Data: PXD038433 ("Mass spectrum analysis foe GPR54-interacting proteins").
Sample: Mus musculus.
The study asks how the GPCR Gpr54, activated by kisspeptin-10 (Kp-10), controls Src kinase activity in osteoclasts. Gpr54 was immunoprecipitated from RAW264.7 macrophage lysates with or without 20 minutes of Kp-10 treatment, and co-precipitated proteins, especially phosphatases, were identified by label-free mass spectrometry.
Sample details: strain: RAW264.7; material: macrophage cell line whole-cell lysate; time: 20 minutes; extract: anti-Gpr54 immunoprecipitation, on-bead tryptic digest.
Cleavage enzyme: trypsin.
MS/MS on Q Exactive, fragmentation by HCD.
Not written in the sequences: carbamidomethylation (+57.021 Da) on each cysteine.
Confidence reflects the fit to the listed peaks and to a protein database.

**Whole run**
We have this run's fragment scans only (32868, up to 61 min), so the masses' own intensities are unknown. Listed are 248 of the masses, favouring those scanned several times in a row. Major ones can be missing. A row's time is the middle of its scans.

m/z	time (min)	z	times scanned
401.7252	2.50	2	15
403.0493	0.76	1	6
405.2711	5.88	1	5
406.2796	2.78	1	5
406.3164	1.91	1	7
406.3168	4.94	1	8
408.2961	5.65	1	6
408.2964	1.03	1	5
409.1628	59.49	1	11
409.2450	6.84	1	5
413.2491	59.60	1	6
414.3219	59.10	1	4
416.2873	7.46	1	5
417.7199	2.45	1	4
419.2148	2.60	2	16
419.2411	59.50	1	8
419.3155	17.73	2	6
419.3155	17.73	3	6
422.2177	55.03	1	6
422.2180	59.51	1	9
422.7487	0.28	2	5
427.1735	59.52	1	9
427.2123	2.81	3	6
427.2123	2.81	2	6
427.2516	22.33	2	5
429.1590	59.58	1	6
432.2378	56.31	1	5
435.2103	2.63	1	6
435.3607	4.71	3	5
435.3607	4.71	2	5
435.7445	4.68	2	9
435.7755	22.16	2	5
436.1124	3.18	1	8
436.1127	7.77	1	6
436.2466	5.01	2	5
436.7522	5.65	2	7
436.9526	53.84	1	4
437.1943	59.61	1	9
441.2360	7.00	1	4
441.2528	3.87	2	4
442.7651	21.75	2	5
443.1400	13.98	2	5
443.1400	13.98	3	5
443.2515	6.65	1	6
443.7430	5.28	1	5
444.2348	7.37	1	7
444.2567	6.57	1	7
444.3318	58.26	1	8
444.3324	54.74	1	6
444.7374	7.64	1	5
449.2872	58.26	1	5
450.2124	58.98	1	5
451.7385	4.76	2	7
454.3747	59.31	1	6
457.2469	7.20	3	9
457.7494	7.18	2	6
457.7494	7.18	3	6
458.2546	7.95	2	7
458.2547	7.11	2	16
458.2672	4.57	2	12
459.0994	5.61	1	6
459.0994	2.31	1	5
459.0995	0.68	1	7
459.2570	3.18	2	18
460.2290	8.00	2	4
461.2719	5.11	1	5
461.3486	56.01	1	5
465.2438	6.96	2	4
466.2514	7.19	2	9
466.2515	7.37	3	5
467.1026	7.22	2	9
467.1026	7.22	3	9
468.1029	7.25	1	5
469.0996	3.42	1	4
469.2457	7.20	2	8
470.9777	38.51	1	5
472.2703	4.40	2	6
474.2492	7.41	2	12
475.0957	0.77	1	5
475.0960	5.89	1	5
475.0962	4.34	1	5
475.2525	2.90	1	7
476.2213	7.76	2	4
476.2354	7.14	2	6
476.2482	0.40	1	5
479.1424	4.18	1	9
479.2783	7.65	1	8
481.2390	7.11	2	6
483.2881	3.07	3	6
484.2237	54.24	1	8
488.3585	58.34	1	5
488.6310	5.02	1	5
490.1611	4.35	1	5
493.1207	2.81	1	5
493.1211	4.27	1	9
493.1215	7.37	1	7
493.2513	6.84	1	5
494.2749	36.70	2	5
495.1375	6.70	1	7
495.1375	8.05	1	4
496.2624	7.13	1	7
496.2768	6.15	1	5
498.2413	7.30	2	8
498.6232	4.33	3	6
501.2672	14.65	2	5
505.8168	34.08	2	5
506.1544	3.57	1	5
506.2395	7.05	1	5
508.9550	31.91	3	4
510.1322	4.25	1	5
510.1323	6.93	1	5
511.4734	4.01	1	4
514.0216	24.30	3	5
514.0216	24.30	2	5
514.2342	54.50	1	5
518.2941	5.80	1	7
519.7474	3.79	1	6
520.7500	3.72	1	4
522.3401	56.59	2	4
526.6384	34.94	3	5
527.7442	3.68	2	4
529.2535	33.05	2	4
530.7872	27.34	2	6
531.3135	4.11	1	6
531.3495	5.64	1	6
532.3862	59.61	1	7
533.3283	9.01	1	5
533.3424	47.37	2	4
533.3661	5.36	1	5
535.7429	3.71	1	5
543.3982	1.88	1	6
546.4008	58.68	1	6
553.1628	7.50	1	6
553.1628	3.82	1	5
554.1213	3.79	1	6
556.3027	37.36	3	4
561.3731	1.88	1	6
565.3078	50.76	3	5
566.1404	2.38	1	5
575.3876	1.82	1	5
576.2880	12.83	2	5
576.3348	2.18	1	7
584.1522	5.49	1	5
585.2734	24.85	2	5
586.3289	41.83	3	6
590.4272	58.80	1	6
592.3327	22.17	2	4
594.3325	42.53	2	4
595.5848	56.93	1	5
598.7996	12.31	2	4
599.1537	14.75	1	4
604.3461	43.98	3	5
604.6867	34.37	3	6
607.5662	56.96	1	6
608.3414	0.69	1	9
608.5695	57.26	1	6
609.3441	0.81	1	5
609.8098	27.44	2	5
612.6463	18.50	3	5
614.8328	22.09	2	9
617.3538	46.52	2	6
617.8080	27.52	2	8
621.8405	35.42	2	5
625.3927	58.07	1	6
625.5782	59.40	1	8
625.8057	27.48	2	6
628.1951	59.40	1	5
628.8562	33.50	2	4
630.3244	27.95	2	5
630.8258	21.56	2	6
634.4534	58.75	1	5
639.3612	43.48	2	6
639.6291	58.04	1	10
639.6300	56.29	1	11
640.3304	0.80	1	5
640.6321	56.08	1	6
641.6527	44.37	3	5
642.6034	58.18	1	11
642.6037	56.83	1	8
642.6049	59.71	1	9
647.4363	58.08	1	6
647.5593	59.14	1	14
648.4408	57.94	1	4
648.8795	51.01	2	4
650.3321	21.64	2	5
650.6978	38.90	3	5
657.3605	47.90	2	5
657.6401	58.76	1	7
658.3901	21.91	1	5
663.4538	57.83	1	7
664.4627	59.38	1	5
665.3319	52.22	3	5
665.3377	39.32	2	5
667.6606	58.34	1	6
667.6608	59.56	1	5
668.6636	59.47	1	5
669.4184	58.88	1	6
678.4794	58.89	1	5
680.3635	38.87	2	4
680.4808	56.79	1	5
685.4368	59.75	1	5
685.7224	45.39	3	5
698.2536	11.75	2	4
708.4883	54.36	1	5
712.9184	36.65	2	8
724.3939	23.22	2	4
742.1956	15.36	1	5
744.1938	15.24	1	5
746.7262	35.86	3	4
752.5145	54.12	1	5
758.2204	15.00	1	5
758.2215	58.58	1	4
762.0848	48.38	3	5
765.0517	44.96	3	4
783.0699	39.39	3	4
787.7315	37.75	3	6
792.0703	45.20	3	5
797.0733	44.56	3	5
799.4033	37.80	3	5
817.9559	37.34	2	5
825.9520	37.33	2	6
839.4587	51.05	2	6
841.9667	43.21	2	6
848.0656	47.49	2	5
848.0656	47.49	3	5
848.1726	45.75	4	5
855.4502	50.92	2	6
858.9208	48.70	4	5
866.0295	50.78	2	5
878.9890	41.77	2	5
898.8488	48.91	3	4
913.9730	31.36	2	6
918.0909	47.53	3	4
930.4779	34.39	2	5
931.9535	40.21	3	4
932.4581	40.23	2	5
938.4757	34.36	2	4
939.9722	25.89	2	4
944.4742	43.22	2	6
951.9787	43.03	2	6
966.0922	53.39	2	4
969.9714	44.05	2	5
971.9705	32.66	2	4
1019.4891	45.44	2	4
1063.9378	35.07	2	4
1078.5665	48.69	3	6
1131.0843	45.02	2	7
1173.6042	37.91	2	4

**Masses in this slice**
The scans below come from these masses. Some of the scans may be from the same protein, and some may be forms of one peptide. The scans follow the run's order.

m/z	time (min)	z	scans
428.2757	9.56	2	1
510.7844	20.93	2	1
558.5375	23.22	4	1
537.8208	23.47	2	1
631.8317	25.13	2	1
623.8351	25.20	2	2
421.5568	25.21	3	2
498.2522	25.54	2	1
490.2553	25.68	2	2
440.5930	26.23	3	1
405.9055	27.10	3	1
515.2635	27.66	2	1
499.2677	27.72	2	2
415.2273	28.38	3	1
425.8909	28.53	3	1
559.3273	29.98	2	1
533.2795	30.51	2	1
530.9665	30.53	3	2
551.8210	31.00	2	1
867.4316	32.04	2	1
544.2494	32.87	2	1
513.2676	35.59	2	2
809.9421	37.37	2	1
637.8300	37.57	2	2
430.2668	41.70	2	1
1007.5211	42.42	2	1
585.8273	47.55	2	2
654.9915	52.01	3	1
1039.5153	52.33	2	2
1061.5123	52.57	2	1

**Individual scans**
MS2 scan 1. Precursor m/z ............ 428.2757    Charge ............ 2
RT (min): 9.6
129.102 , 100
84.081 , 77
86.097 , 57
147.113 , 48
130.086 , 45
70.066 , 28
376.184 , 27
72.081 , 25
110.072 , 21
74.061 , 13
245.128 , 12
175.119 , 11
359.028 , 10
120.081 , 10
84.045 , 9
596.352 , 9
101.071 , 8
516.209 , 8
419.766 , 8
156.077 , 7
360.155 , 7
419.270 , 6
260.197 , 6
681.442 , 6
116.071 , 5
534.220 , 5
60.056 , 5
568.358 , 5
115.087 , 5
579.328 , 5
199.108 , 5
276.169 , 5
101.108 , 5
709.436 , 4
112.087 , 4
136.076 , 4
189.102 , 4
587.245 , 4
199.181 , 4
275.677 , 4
Best match: unidentified

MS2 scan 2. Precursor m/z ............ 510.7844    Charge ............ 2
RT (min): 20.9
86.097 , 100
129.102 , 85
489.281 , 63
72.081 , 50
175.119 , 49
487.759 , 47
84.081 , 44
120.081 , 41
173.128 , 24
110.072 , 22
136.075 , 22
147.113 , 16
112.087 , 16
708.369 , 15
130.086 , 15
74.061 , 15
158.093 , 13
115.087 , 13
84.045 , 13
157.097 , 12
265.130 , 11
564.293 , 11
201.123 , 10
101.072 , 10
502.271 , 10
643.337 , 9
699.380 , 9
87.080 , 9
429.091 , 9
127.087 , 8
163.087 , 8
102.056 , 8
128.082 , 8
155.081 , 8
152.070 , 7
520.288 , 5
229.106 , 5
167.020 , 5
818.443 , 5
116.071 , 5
Best match: (carb)-IRTSPTFR - medium
Protein: Large ribosomal subunit protein uL23 (Rpl23a, P62751), if the peptide is right
Fragment assignments: y1 at 175.119; y4 at 520.288; y6 at 708.369; b1 at 157.097; b6 at 699.380; y1-NH3 at 158.093; a1 at 129.102; parent-NH3^2 at 502.271; immonium T at 74.061; immonium L/I at 86.097; immonium R-NH3 at 112.087; immonium F at 120.081

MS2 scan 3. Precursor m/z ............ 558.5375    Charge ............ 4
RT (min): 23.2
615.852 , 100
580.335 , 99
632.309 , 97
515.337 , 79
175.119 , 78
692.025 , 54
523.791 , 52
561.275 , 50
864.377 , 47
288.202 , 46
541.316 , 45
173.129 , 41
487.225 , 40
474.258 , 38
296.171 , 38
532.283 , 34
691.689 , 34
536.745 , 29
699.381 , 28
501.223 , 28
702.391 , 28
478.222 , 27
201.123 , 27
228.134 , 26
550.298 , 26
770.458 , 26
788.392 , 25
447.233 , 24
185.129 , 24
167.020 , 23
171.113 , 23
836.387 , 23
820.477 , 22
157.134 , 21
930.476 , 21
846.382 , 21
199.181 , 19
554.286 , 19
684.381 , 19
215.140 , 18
Best match: GTSDRPYSHALVAGIDRYPR - fairly high
Protein: Large ribosomal subunit protein eL27 (Rpl27, P61358)
Fragment assignments: y1 at 175.119; y4^2 at 296.171; y8^2 at 474.258; y9^2 at 523.791; y10^2 at 580.335; y11^2 at 615.852; y12^2 at 684.381; y18^3 at 691.689; b8 at 864.377; b9^2 at 501.223; b10^2 at 536.745; y8-NH3 at 930.476; b8-H2O at 846.382; a8 at 836.387; parent-NH3^4 at 554.286; AL-CO internal at 157.134; VA internal at 171.113; AL internal at 185.129; VAG internal at 228.134; y18^3 isotope at 692.025

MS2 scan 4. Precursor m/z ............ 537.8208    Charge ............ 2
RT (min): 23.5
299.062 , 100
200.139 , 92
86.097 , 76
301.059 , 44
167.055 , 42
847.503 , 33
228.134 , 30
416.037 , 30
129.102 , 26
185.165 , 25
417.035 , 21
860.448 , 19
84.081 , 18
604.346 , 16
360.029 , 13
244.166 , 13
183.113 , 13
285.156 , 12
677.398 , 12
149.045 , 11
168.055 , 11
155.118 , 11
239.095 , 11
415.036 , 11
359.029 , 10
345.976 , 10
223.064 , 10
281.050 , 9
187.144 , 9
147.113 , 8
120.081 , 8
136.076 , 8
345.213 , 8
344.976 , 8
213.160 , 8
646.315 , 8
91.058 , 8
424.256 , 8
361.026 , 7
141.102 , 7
Best match: NIGLGFKTPK - high
Protein: Small ribosomal subunit protein uS17 (Rps11, P62281)
Fragment assignments: y1 at 147.113; y2 at 244.166; y3 at 345.213; y6 at 677.398; y8 at 847.503; y8^2 at 424.256; b2 at 228.134; b3 at 285.156; y1-H2O at 129.102; a2 at 200.139; immonium K-NH3 at 84.081; immonium L/I at 86.097; immonium F at 120.081

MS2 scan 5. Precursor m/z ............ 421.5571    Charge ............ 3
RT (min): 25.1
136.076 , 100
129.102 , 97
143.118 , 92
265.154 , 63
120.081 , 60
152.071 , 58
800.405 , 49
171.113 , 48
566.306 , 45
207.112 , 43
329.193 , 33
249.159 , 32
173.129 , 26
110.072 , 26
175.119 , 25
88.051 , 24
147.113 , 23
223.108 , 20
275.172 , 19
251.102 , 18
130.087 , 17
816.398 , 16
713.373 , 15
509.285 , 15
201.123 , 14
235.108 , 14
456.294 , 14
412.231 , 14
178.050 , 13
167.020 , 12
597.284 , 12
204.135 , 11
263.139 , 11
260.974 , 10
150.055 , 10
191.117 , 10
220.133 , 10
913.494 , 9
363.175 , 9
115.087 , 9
Best match: not identified

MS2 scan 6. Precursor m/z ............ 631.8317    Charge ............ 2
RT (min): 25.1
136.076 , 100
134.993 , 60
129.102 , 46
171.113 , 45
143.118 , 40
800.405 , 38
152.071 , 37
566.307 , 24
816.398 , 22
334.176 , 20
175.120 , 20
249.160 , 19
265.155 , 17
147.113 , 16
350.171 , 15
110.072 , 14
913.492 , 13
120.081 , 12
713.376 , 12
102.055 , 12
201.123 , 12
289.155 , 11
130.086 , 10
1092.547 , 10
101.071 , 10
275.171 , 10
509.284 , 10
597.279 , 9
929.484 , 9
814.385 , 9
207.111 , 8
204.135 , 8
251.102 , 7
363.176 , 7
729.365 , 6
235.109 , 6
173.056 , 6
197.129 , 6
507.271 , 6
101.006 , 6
Best match: unassigned

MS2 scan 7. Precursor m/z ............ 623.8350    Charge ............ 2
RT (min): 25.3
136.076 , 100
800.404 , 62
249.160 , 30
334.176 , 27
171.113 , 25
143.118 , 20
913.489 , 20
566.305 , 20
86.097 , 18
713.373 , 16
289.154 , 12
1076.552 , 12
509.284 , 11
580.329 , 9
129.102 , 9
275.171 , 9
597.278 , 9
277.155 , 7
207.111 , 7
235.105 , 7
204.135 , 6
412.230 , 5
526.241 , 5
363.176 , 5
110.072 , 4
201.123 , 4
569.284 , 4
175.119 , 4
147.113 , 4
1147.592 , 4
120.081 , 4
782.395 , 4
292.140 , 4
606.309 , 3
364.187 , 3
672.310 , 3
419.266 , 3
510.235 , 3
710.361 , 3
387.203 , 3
Best match: VAYISFGPHAGK - high
Protein: Large ribosomal subunit protein eL14 (Rpl14, Q9CR57)
Fragment assignments: y1 at 147.113; y2 at 204.135; y3 at 275.171; y4 at 412.230; y5 at 509.284; y6 at 566.305; y7 at 713.373; y8 at 800.404; y9 at 913.489; y10 at 1076.552; y11 at 1147.592; b2 at 171.113; b3 at 334.176; y1-H2O at 129.102; y8-H2O at 782.395; a2 at 143.118; IS internal at 201.123; YI-CO internal at 249.160; YI internal at 277.155; GPH internal at 292.140; GPHA internal at 363.176; YIS internal at 364.187; immonium L/I at 86.097; immonium H at 110.072; immonium F at 120.081; immonium Y at 136.076

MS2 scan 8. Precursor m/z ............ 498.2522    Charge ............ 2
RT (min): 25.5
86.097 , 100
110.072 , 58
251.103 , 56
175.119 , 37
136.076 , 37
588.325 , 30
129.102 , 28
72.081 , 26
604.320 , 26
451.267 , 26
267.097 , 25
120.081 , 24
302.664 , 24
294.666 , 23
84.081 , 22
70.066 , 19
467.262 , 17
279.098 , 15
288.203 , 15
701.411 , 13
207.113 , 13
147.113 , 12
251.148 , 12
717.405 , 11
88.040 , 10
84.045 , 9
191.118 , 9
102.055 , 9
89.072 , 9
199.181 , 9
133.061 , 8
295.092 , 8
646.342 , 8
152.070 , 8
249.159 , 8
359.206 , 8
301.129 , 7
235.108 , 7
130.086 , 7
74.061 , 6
Best match: DYLH(ox)YIR - medium
Protein: Small ribosomal subunit protein uS17 (Rps11, P62281), if the peptide is right
Fragment assignments: y1 at 175.119; y2 at 288.203; y3 at 451.267; y4 at 604.320; y4^2 at 302.664; y5 at 717.405; y5^2 at 359.206; b2 at 279.098; a1 at 88.040; a2 at 251.103; immonium L/I at 86.097; immonium H at 110.072; immonium Y at 136.076

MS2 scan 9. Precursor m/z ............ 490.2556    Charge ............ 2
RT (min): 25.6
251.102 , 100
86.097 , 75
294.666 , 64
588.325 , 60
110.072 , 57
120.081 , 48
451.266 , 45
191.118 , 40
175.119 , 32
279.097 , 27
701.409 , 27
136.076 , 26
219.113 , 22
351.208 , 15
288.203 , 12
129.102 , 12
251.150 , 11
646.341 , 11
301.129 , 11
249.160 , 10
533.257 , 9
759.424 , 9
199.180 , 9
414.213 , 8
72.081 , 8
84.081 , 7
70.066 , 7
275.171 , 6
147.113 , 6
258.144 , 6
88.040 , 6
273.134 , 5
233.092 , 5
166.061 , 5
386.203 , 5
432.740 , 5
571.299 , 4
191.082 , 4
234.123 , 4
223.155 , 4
Best match: DYLHYIR - high
Protein: Small ribosomal subunit protein uS17 (Rps11, P62281)
Fragment assignments: y1 at 175.119; y2 at 288.203; y3 at 451.266; y4 at 588.325; y4^2 at 294.666; y5 at 701.409; y5^2 at 351.208; y6^2 at 432.740; b2 at 279.097; y4-NH3 at 571.299; a1 at 88.040; a2 at 251.102; LH-CO internal at 223.155; LH internal at 251.150; HY-CO internal at 273.134; HY internal at 301.129; YLH internal at 414.213; immonium L/I at 86.097; immonium H at 110.072; immonium Y at 136.076

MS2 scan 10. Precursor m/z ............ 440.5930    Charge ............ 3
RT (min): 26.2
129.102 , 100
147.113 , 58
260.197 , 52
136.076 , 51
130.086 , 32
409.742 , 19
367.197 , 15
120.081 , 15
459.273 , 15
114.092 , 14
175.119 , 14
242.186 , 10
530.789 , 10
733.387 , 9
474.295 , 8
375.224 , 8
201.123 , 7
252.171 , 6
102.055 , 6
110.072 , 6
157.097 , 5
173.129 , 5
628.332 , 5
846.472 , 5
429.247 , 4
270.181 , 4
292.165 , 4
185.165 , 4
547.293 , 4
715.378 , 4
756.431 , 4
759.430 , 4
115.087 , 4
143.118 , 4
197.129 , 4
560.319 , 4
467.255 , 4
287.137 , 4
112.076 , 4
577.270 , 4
Best match: (fo)-IYKKGDIVDIK - fairly high
Protein: Large ribosomal subunit protein eL21 (Rpl21, O09167)
Fragment assignments: y1 at 147.113; y2 at 260.197; y3 at 375.224; y4 at 474.295; y7 at 759.430; b6 at 733.387; b6^2 at 367.197; b7 at 846.472; b9^2 at 530.789; y1-H2O at 129.102; y1-NH3 at 130.086; y2-H2O at 242.186; b2-H2O at 287.137; b6-H2O at 715.378; a1 at 114.092; YK internal at 292.165; KKGD internal at 429.247; immonium Y at 136.076

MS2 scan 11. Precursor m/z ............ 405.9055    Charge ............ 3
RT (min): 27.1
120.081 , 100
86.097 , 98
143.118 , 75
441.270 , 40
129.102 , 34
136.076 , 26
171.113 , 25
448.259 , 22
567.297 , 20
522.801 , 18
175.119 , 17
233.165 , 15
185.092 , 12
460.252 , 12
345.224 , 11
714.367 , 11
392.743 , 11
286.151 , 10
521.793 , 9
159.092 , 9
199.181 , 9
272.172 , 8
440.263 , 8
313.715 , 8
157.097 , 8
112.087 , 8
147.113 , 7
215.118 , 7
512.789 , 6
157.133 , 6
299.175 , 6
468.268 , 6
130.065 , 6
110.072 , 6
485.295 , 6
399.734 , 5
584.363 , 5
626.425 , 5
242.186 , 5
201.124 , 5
Best match: FILKFPHSAR - low
Protein: Large ribosomal subunit protein eL14 (Rpl14, Q9CR57), if the peptide is right
Fragment assignments: y1 at 175.119; y5 at 567.297; y6 at 714.367; b9-NH3^2 at 512.789; a2 at 233.165; immonium L/I at 86.097; immonium H at 110.072; immonium R-NH3 at 112.087; immonium F at 120.081

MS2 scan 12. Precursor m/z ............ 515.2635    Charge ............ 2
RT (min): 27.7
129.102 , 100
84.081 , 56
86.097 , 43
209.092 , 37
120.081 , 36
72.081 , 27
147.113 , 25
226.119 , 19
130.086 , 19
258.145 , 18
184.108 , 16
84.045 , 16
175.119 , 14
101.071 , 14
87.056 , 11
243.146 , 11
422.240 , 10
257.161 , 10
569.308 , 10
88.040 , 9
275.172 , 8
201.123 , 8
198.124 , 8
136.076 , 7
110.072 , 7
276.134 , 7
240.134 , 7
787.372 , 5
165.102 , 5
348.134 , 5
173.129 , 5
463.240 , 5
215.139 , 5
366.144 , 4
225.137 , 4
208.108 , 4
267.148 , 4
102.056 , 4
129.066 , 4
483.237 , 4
Best match: NKW(diox)FFQK - fairly high
Protein: Large ribosomal subunit protein eL27 (Rpl27, P61358)
Fragment assignments: y1 at 147.113; y2 at 275.172; y3 at 422.240; y4 at 569.308; y5 at 787.372; b2 at 243.146; y1-H2O at 129.102; y1-NH3 at 130.086; y2-H2O at 257.161; y2-NH3 at 258.145; b2-H2O at 225.137; b2-NH3 at 226.119; a1 at 87.056; immonium Q-NH3 at 84.045; immonium K-NH3 at 84.081; immonium Q at 101.071; immonium F at 120.081

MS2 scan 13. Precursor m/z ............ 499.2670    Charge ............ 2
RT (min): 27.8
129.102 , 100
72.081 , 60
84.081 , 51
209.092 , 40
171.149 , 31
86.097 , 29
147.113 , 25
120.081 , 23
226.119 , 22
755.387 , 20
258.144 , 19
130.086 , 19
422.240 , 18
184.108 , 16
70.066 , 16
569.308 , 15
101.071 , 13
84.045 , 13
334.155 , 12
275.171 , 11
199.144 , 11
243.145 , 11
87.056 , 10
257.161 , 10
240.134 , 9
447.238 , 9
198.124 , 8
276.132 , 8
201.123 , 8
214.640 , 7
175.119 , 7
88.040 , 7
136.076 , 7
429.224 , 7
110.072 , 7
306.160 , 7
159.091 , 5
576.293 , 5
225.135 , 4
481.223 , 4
Against scan 12, this peptide measures about 31.99 Da lighter. The peaks in common include that scan's b2, y1, y2, y3 and y4. Moved by the same mass: scan 12's y5 to 755.387.
Best match: NKWFFQK - high
Protein: Large ribosomal subunit protein eL27 (Rpl27, P61358)
Fragment assignments: y1 at 147.113; y2 at 275.171; y3 at 422.240; y4 at 569.308; y5 at 755.387; b2 at 243.145; b3 at 429.224; b4 at 576.293; y1-H2O at 129.102; y1-NH3 at 130.086; y2-H2O at 257.161; y2-NH3 at 258.144; b2-H2O at 225.135; b2-NH3 at 226.119; a1 at 87.056; WFF internal at 481.223; immonium Q-NH3 at 84.045; immonium K-NH3 at 84.081; immonium Q at 101.071; immonium F at 120.081; immonium W at 159.091

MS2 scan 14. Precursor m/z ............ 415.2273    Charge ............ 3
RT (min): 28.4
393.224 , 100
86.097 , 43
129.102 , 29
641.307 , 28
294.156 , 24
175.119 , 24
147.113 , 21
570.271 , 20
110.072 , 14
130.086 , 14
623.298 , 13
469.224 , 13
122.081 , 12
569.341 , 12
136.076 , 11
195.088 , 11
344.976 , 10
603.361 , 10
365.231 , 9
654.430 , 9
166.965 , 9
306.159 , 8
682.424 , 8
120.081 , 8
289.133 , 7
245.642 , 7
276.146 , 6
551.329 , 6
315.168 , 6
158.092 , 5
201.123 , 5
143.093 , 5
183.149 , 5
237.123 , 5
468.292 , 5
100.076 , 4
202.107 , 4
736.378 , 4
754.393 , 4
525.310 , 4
Best match: HGVVPLATYMR - high
Protein: Large ribosomal subunit protein eL21 (Rpl21, O09167)
Fragment assignments: y1 at 175.119; y2 at 306.159; y3 at 469.224; y4 at 570.271; y5 at 641.307; y6 at 754.393; b2 at 195.088; b3 at 294.156; b4 at 393.224; b5^2 at 245.642; b6 at 603.361; y1-NH3 at 158.092; y2-NH3 at 289.133; y5-H2O at 623.298; y6-H2O at 736.378; b3-H2O at 276.146; a4 at 365.231; immonium L/I at 86.097; immonium H at 110.072; immonium Y at 136.076

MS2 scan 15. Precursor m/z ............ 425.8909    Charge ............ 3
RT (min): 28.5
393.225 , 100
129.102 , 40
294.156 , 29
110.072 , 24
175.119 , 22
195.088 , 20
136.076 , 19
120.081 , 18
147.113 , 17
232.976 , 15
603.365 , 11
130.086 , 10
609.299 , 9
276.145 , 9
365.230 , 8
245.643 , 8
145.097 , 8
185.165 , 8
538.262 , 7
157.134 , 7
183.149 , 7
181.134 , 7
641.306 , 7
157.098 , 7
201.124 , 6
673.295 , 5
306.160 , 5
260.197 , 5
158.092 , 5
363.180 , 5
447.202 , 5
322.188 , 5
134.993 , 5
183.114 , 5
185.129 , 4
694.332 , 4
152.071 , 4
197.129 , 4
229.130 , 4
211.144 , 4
Relative to scan 14, this peptide measures about 31.99 Da heavier. The peaks in common include that scan's b2, b3, b4, b5^2, b6 and y1. Shifted by that mass: that scan's y5 to 673.295.
Best match: HGVVPLATYM(diox)R - low
Protein: Large ribosomal subunit protein eL21 (Rpl21, O09167), if the peptide is right
Fragment assignments: y1 at 175.119; y5 at 673.295; b2 at 195.088; b3 at 294.156; b4 at 393.225; b5^2 at 245.643; b6 at 603.365; y1-NH3 at 158.092; b3-H2O at 276.145; a4 at 365.230; GV-CO internal at 129.102; GV internal at 157.098; LA-CO internal at 157.134; PL-CO internal at 183.149; LA internal at 185.129; VP internal at 197.129; PL internal at 211.144; immonium H at 110.072; immonium Y at 136.076

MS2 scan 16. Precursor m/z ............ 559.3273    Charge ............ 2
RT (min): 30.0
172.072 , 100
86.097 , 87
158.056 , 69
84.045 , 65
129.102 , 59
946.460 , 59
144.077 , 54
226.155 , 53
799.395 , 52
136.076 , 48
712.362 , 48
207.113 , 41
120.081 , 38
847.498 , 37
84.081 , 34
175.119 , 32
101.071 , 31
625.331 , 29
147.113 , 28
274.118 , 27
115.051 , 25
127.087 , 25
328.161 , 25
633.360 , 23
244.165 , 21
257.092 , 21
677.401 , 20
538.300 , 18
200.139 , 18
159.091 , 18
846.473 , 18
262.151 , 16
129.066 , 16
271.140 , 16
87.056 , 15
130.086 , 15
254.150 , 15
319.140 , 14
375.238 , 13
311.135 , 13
Against scan 4, the neutral mass is about 43.01 Da heavier. The peaks in common include scan 4's y1, y2, y6 and y8. Shifted by that mass: that scan's b2 to 271.140, b3 to 328.161.
Best match: (carb)-NIGLGFKTPK - medium
Protein: Small ribosomal subunit protein uS17 (Rps11, P62281), if the peptide is right
Fragment assignments: y1 at 147.113; y2 at 244.165; y6 at 677.401; y8 at 847.498; b1 at 158.056; b2 at 271.140; b3 at 328.161; y1-H2O at 129.102; y1-NH3 at 130.086; y2-H2O at 226.155; b3-NH3 at 311.135; immonium K-NH3 at 84.081; immonium L/I at 86.097; immonium N at 87.056; immonium F at 120.081

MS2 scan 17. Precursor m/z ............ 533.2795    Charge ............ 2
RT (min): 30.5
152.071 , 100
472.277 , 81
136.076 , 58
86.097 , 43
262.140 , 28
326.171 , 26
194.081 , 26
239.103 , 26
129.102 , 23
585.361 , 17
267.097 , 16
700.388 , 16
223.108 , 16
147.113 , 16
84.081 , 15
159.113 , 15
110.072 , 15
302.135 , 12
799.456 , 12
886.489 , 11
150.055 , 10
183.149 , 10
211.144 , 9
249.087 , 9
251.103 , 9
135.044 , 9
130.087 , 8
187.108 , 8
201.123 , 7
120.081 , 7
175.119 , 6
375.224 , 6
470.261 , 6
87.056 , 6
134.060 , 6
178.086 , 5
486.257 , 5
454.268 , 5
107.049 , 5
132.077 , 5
Best match: unknown

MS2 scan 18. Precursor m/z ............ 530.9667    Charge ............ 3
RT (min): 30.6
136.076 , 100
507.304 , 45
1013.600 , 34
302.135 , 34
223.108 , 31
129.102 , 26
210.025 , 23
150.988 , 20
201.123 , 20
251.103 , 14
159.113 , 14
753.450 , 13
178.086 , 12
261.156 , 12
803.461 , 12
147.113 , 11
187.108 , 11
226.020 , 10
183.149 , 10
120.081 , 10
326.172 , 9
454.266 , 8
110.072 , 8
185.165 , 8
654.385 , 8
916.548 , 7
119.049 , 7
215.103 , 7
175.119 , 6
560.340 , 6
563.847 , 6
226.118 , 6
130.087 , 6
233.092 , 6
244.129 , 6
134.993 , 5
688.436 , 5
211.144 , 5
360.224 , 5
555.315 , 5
Best match: YSVDIPLDKTVVNK - high
Protein: Large ribosomal subunit protein eL27 (Rpl27, P61358)
Fragment assignments: y1 at 147.113; y2 at 261.156; y3 at 360.224; y5 at 560.340; y6 at 688.436; y7 at 803.461; y8 at 916.548; y9 at 1013.600; y9^2 at 507.304; y10^2 at 563.847; b2 at 251.103; y1-H2O at 129.102; y1-NH3 at 130.087; y2-NH3 at 244.129; b2-H2O at 233.092; a2 at 223.108; SV-CO internal at 159.113; IP-CO internal at 183.149; SV internal at 187.108; TV internal at 201.123; IP internal at 211.144; VD internal at 215.103; SVD internal at 302.135; DIP internal at 326.172; PLDK internal at 454.266; PLDKT internal at 555.315; PLDKTV internal at 654.385; immonium Y at 136.076

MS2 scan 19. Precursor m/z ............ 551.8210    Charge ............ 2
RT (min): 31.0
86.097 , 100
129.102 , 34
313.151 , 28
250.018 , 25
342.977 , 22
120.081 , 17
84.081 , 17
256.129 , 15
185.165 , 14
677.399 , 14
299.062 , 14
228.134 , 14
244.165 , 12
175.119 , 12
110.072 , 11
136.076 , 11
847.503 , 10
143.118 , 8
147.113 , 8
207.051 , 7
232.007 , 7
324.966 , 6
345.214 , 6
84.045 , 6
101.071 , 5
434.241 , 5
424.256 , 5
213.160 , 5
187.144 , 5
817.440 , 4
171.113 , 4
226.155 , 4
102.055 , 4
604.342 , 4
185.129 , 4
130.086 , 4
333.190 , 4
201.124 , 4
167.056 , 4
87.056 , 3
Compared with scan 4, this peptide measures about 28.00 Da heavier. Shared peaks include that scan's y1, y2, y3, y6, y8 and y8^2. Moved by the same mass: that scan's b2 to 256.129, b3 to 313.151.
Best match: (fo)-NIGLGFKTPK - fairly high
Protein: Small ribosomal subunit protein uS17 (Rps11, P62281)
Fragment assignments: y1 at 147.113; y2 at 244.165; y3 at 345.214; y6 at 677.399; y8 at 847.503; y8^2 at 424.256; b2 at 256.129; b3 at 313.151; y1-H2O at 129.102; y1-NH3 at 130.086; y2-H2O at 226.155; a2 at 228.134; IG-CO internal at 143.118; IG internal at 171.113; GFK internal at 333.190; GFKT internal at 434.241; immonium K-NH3 at 84.081; immonium L/I at 86.097; immonium N at 87.056; immonium F at 120.081

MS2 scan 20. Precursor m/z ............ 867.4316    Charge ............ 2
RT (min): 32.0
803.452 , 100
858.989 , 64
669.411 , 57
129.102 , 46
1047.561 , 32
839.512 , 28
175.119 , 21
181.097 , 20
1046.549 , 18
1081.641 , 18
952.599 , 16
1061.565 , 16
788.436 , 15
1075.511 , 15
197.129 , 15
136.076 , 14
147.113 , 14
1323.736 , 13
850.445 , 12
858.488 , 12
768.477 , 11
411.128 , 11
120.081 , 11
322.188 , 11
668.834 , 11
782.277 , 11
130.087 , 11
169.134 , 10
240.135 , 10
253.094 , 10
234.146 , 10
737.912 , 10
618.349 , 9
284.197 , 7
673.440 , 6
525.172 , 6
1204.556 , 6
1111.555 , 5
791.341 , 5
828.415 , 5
Best match: (carb)-DHDNQEIAVPVANLR - low
Protein: Nucleoplasmin-3 (Npm3, Q9CPP0), if the peptide is right
Fragment assignments: y1 at 175.119; y6 at 669.411; y7 at 768.477; y8 at 839.512; y9 at 952.599; y10 at 1081.641; y12 at 1323.736; b3 at 411.128; b4 at 525.172; b6 at 782.277; IAV internal at 284.197

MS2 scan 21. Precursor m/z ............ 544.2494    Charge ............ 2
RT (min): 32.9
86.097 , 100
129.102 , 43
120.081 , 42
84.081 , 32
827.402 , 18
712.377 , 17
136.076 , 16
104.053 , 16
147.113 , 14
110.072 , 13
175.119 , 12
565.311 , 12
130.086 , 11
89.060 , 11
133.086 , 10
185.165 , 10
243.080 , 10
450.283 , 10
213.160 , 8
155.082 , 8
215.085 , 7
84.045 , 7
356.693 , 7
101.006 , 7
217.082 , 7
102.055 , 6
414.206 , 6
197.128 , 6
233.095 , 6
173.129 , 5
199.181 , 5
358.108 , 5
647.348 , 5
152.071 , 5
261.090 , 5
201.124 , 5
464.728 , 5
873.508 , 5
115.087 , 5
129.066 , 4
Best match: (fo)-MTDFDRFK - fairly high
Protein: Large ribosomal subunit protein eL14 (Rpl14, Q9CR57)
Fragment assignments: y1 at 147.113; y3 at 450.283; y4 at 565.311; y5 at 712.377; y5^2 at 356.693; y6 at 827.402; y6^2 at 414.206; y7^2 at 464.728; b2 at 261.090; y1-H2O at 129.102; y1-NH3 at 130.086; b2-H2O at 243.080; b3-H2O at 358.108; a2 at 233.095; immonium K-NH3 at 84.081; immonium M at 104.053; immonium F at 120.081

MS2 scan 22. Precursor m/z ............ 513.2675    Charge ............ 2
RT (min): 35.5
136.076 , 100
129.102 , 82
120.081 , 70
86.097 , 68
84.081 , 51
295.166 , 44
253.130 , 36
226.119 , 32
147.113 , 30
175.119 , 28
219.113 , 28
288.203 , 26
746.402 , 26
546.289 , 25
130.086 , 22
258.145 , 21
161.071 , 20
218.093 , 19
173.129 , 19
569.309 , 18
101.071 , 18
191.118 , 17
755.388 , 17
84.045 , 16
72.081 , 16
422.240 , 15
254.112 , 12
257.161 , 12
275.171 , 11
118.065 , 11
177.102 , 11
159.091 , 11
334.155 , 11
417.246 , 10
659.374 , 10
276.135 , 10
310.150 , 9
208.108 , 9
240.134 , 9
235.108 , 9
Against scan 13, the neutral mass is about 28.00 Da heavier. The peaks in common include that scan's y1, y2, y3, y4 and y5.
Best match: (fo)-NKWFFQK - medium; or NK(fo)WFFQK - very low
The site of the modification is ambiguous.
Protein: Large ribosomal subunit protein eL27 (Rpl27, P61358)
Fragment assignments (best match): y1 at 147.113; y2 at 275.171; y3 at 422.240; y4 at 569.309; y5 at 755.388; y1-H2O at 129.102; y1-NH3 at 130.086; y2-H2O at 257.161; y2-NH3 at 258.145; b2-H2O at 253.130; b2-NH3 at 254.112; immonium Q-NH3 at 84.045; immonium K-NH3 at 84.081; immonium Q at 101.071; immonium F at 120.081; immonium W at 159.091

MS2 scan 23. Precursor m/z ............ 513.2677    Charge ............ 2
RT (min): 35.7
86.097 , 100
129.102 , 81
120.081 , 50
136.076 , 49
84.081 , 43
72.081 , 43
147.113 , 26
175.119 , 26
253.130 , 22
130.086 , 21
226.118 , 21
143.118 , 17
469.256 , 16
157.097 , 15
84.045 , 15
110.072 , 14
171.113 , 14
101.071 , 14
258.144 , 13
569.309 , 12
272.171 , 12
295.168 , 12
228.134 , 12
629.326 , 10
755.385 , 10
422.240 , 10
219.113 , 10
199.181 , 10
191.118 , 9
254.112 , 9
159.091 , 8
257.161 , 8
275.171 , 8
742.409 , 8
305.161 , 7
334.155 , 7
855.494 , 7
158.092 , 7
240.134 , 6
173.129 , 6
Relative to scan 13, this peptide measures about 28.00 Da heavier. Recurring here: that scan's y1, y2, y3, y4 and y5.
Best match: (fo)-NKWFFQK - fairly high; or NK(fo)WFFQK - very low
The site of the modification is ambiguous.
Protein: Large ribosomal subunit protein eL27 (Rpl27, P61358)
Fragment assignments (best match): y1 at 147.113; y2 at 275.171; y3 at 422.240; y4 at 569.309; y5 at 755.385; y1-H2O at 129.102; y1-NH3 at 130.086; y2-H2O at 257.161; y2-NH3 at 258.144; b2-H2O at 253.130; b2-NH3 at 254.112; immonium Q-NH3 at 84.045; immonium K-NH3 at 84.081; immonium Q at 101.071; immonium F at 120.081; immonium W at 159.091

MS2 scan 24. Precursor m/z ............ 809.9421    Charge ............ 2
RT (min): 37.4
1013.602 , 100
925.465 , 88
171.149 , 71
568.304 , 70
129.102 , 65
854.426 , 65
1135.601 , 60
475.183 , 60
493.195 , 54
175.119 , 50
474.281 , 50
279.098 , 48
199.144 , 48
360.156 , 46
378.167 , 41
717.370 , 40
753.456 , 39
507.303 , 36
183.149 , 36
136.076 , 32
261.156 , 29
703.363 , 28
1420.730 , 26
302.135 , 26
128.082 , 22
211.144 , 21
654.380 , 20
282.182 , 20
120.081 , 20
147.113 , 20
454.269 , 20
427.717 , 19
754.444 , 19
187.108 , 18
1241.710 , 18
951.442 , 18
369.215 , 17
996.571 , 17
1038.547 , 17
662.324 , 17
Best match: (fo)-YSVDIPLDKTVVNK - very low
Protein: Large ribosomal subunit protein eL27 (Rpl27, P61358), if the peptide is right
Fragment assignments: y1 at 147.113; y2 at 261.156; y9 at 1013.602; y9^2 at 507.303; y11 at 1241.710; b2 at 279.098; b3 at 378.167; b4 at 493.195; y1-H2O at 129.102; y9-NH3 at 996.571; b3-H2O at 360.156; b4-H2O at 475.183; SVD internal at 302.135; PLDK internal at 454.269; PLDKTV internal at 654.380; immonium Y at 136.076

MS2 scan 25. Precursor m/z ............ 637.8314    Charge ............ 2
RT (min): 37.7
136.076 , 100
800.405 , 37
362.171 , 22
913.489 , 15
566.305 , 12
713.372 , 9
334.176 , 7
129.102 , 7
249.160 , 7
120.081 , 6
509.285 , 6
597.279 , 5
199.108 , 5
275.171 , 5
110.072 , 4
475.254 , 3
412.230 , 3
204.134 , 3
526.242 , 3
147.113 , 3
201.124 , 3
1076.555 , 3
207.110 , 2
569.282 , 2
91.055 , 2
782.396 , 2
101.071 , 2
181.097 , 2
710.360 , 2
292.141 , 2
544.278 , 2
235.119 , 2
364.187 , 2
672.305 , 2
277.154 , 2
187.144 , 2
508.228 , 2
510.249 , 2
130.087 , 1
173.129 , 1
Against scan 7, this peptide measures about 27.99 Da heavier. Shared peaks include scan 7's y3, y4, y5, y6, y7, y8, y9 and y10. Shifted by that mass: that scan's b2 to 199.108, b3 to 362.171.
Best match: (fo)-VAYISFGPHAGK - fairly high
Protein: Large ribosomal subunit protein eL14 (Rpl14, Q9CR57)
Fragment assignments: y1 at 147.113; y2 at 204.134; y3 at 275.171; y4 at 412.230; y5 at 509.285; y6 at 566.305; y7 at 713.372; y8 at 800.405; y9 at 913.489; y10 at 1076.555; b2 at 199.108; b3 at 362.171; b4 at 475.254; y1-H2O at 129.102; y1-NH3 at 130.087; y8-H2O at 782.396; b2-H2O at 181.097; b5-H2O at 544.278; a3 at 334.176; IS-CO internal at 173.129; IS internal at 201.124; PH internal at 235.119; YI-CO internal at 249.160; YI internal at 277.154; GPH internal at 292.141; YIS internal at 364.187; immonium H at 110.072; immonium F at 120.081; immonium Y at 136.076

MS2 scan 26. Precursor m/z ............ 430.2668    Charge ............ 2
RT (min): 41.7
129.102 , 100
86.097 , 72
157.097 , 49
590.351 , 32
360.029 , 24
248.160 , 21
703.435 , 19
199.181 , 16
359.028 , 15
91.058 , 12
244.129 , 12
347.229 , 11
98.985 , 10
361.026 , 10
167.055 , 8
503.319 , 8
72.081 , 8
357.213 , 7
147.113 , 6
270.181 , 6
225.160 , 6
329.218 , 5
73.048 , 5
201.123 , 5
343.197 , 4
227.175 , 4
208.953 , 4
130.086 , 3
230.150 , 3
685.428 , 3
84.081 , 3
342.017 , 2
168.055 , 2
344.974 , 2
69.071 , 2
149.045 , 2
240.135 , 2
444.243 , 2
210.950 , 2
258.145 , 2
Best match: (carb)-ILSGVVTK - fairly high
Protein: Small ribosomal subunit protein uS17 (Rps11, P62281)
Fragment assignments: y1 at 147.113; y2 at 248.160; y3 at 347.229; y5 at 503.319; y6 at 590.351; y7 at 703.435; b1 at 157.097; b2 at 270.181; b3 at 357.213; y1-NH3 at 130.086; y2-H2O at 230.150; y7-H2O at 685.428; a1 at 129.102; a3 at 329.218; LS internal at 201.123; LSG-H2O internal at 240.135; SGV internal at 244.129; LSG internal at 258.145; SGVV internal at 343.197; immonium V at 72.081; immonium K-NH3 at 84.081; immonium L/I at 86.097

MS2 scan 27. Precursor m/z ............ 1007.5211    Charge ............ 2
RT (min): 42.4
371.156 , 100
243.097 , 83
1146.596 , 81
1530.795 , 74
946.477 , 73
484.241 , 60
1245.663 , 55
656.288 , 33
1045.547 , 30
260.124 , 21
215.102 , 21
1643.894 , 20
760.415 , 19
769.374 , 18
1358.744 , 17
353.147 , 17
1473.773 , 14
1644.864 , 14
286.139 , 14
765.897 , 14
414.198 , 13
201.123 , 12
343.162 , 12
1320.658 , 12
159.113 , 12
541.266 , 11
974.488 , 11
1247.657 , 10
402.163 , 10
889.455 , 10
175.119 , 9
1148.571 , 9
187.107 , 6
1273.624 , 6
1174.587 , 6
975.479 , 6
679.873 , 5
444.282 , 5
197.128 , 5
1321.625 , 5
Best match: (fo)-DVQIGDIVTVGECRPLSK - fairly high
Protein: Small ribosomal subunit protein uS17 (Rps11, P62281)
Fragment assignments: y4 at 444.282; y6 at 760.415; y7 at 889.455; y8 at 946.477; y9 at 1045.547; y10 at 1146.596; y11 at 1245.663; y12 at 1358.744; y12^2 at 679.873; y13 at 1473.773; y14 at 1530.795; y14^2 at 765.897; b2 at 243.097; b3 at 371.156; b4 at 484.241; b5 at 541.266; b6 at 656.288; b7 at 769.374; b3-H2O at 353.147; a2 at 215.102; a3 at 343.162; VT internal at 201.123; IGD internal at 286.139; QIGD internal at 414.198

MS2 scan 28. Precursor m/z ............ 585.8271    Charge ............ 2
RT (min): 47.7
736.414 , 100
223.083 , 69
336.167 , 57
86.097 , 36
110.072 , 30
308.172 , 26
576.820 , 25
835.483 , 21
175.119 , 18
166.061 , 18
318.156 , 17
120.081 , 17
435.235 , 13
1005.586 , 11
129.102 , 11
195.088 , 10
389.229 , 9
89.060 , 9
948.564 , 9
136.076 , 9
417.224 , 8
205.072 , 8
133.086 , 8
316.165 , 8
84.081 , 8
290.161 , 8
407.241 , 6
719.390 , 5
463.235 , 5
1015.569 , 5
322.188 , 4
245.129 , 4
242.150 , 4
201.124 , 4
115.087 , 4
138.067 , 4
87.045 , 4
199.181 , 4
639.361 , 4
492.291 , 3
Best match: unidentified

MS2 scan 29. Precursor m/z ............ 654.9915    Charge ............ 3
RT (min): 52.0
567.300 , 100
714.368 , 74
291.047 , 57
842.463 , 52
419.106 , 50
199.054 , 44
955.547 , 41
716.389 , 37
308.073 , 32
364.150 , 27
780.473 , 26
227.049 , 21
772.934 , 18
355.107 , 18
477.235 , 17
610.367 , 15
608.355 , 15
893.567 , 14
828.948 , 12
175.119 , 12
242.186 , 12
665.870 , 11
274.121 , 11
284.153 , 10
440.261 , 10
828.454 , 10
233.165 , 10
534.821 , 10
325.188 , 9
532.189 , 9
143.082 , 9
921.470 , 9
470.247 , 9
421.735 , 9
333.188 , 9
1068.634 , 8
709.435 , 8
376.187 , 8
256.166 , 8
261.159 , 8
Best match: CM(ox)Q(-nh3)LTDFILKFPHSAR - fairly high
Protein: Large ribosomal subunit protein eL14 (Rpl14, Q9CR57)
Fragment assignments: y1 at 175.119; y3 at 333.188; y4 at 470.247; y5 at 567.300; y5^2 at 284.153; y6 at 714.368; y7 at 842.463; y7^2 at 421.735; y8 at 955.547; y9 at 1068.634; y9^2 at 534.821; y10^2 at 608.355; y11^2 at 665.870; y12^2 at 716.389; y13^2 at 772.934; y14^2 at 828.454; b2 at 308.073; b3 at 419.106; b4 at 532.189; b3-CH4SO at 355.107; FI-CO internal at 233.165; LK internal at 242.186; FI internal at 261.159; TDF internal at 364.150; DFI internal at 376.187; LTDF internal at 477.235; y14^2 isotope at 828.948

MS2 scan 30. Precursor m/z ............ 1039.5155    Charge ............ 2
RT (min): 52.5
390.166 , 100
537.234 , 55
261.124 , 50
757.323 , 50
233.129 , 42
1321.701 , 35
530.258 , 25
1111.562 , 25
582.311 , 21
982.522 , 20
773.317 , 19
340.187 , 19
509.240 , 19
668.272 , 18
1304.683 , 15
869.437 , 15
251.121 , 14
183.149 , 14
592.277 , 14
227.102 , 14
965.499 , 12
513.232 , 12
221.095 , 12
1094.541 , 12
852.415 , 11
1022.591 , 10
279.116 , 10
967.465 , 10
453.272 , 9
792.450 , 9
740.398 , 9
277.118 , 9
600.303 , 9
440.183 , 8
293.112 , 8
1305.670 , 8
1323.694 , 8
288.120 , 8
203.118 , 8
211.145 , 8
Best match: TNGKEPELLEPIPYEFMA - fairly high
Protein: Large ribosomal subunit protein eL21 (Rpl21, O09167)
Fragment assignments: y2 at 221.095; y6 at 757.323; y8 at 967.465; b5 at 530.258; b8 at 869.437; b9 at 982.522; b10 at 1111.562; b12 at 1321.701; b5-NH3 at 513.232; b8-NH3 at 852.415; b9-NH3 at 965.499; b10-NH3 at 1094.541; b12-NH3 at 1304.683; PEL internal at 340.187; PYE internal at 390.166; YEF internal at 440.183; PELL internal at 453.272; PYEF internal at 537.234; PELLE internal at 582.311; PIPYE internal at 600.303; PYEFM internal at 668.272

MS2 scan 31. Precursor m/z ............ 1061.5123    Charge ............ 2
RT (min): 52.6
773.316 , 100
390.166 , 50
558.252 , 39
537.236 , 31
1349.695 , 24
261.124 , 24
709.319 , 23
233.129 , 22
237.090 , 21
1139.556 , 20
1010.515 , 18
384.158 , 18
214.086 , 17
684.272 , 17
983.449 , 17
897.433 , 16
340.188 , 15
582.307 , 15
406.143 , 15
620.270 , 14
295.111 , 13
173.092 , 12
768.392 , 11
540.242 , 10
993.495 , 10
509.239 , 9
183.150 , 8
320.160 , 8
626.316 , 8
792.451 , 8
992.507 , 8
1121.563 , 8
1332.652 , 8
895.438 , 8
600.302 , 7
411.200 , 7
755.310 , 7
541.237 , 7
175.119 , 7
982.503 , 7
Best match: TNGK(fo)EPELLEPIPYEFM(ox)A - very low; or (fo)-TNGKEPELLEPIPYEFM(ox)A - very low
The site of the modification is ambiguous.
Protein: Large ribosomal subunit protein eL21 (Rpl21, O09167), if the peptide is right
Fragment assignments (best match): y2 at 237.090; y3 at 384.158; y6 at 773.316; y8 at 983.449; b5 at 558.252; b8 at 897.433; b9 at 1010.515; b10 at 1139.556; b12 at 1349.695; y2-CH4SO at 173.092; y3-CH4SO at 320.160; y6-CH4SO at 709.319; y6-H2O at 755.310; b4-H2O at 411.200; b5-H2O at 540.242; b9-H2O at 992.507; b9-NH3 at 993.495; PY-CO internal at 233.129; PY internal at 261.124; FM(ox) internal at 295.111; PEL internal at 340.188; PYE internal at 390.166; PYEF internal at 537.236; PIPYE internal at 600.302; PYEFM(ox) internal at 684.272

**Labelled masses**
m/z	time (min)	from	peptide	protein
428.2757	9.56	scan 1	unknown	-
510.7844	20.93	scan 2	(carb)-IRTSPTFR (uncertain)	Rpl23a, if the peptide is right
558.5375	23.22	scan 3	GTSDRPYSHALVAGIDRYPR	Rpl27
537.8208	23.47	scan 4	NIGLGFKTPK	Rps11
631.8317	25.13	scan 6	unknown	-
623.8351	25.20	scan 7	VAYISFGPHAGK	Rpl14
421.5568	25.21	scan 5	unknown	-
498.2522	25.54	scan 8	DYLH(ox)YIR (uncertain)	Rps11, if the peptide is right
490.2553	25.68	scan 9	DYLHYIR	Rps11
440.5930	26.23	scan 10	(fo)-IYKKGDIVDIK	Rpl21
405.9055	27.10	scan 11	FILKFPHSAR (only a guess)	Rpl14, if the peptide is right
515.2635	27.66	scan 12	NKW(diox)FFQK	Rpl27
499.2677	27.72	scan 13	NKWFFQK	Rpl27
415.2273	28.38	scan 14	HGVVPLATYMR	Rpl21
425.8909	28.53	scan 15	HGVVPLATYM(diox)R (uncertain)	Rpl21, if the peptide is right
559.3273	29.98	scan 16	(carb)-NIGLGFKTPK (uncertain)	Rps11, if the peptide is right
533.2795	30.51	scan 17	unknown	-
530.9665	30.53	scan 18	YSVDIPLDKTVVNK	Rpl27
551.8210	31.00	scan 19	(fo)-NIGLGFKTPK	Rps11
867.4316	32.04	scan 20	(carb)-DHDNQEIAVPVANLR (uncertain)	Npm3, if the peptide is right
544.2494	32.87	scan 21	(fo)-MTDFDRFK	Rpl14
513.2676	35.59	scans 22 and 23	(fo)-NKWFFQK (site uncertain)	Rpl27
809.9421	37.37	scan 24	(fo)-YSVDIPLDKTVVNK (only a guess)	Rpl27, if the peptide is right
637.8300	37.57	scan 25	(fo)-VAYISFGPHAGK	Rpl14
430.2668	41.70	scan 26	(carb)-ILSGVVTK	Rps11
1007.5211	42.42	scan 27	(fo)-DVQIGDIVTVGECRPLSK	Rps11
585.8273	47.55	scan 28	unknown	-
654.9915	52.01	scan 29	CM(ox)Q(-nh3)LTDFILKFPHSAR	Rpl14
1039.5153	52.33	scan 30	TNGKEPELLEPIPYEFMA	Rpl21
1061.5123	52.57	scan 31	TNGK(fo)EPELLEPIPYEFM(ox)A (only a guess)	Rpl21, if the peptide is right

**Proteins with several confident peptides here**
- Scans 3, 12, 13, 18, 22 and 23: 3 peptides of Large ribosomal subunit protein eL27 (Rpl27, P61358). These scans cover residues 32-51, 85-98 and 127-133 of its 136 residues. Scan 24 may belong here too.
- Scans 4, 9, 19, 26 and 27: 4 peptides of Small ribosomal subunit protein uS17 (Rps11, P62281). These scans cover residues 39-48, 72-79, 91-97 and 119-136 of its 158 residues. Scans 8 and 16 may belong here too.
- Scans 7, 21, 25 and 29: 3 peptides of Large ribosomal subunit protein eL14 (Rpl14, Q9CR57). These scans cover residues 12-23, 54-69 and 104-111 of its 217 residues. Scan 11 may belong here too.
- Scans 10, 14 and 30: 3 peptides of Large ribosomal subunit protein eL21 (Rpl21, O09167). These scans cover residues 22-43 and 143-160 of its 160 residues. Scans 15 and 31 may belong here too.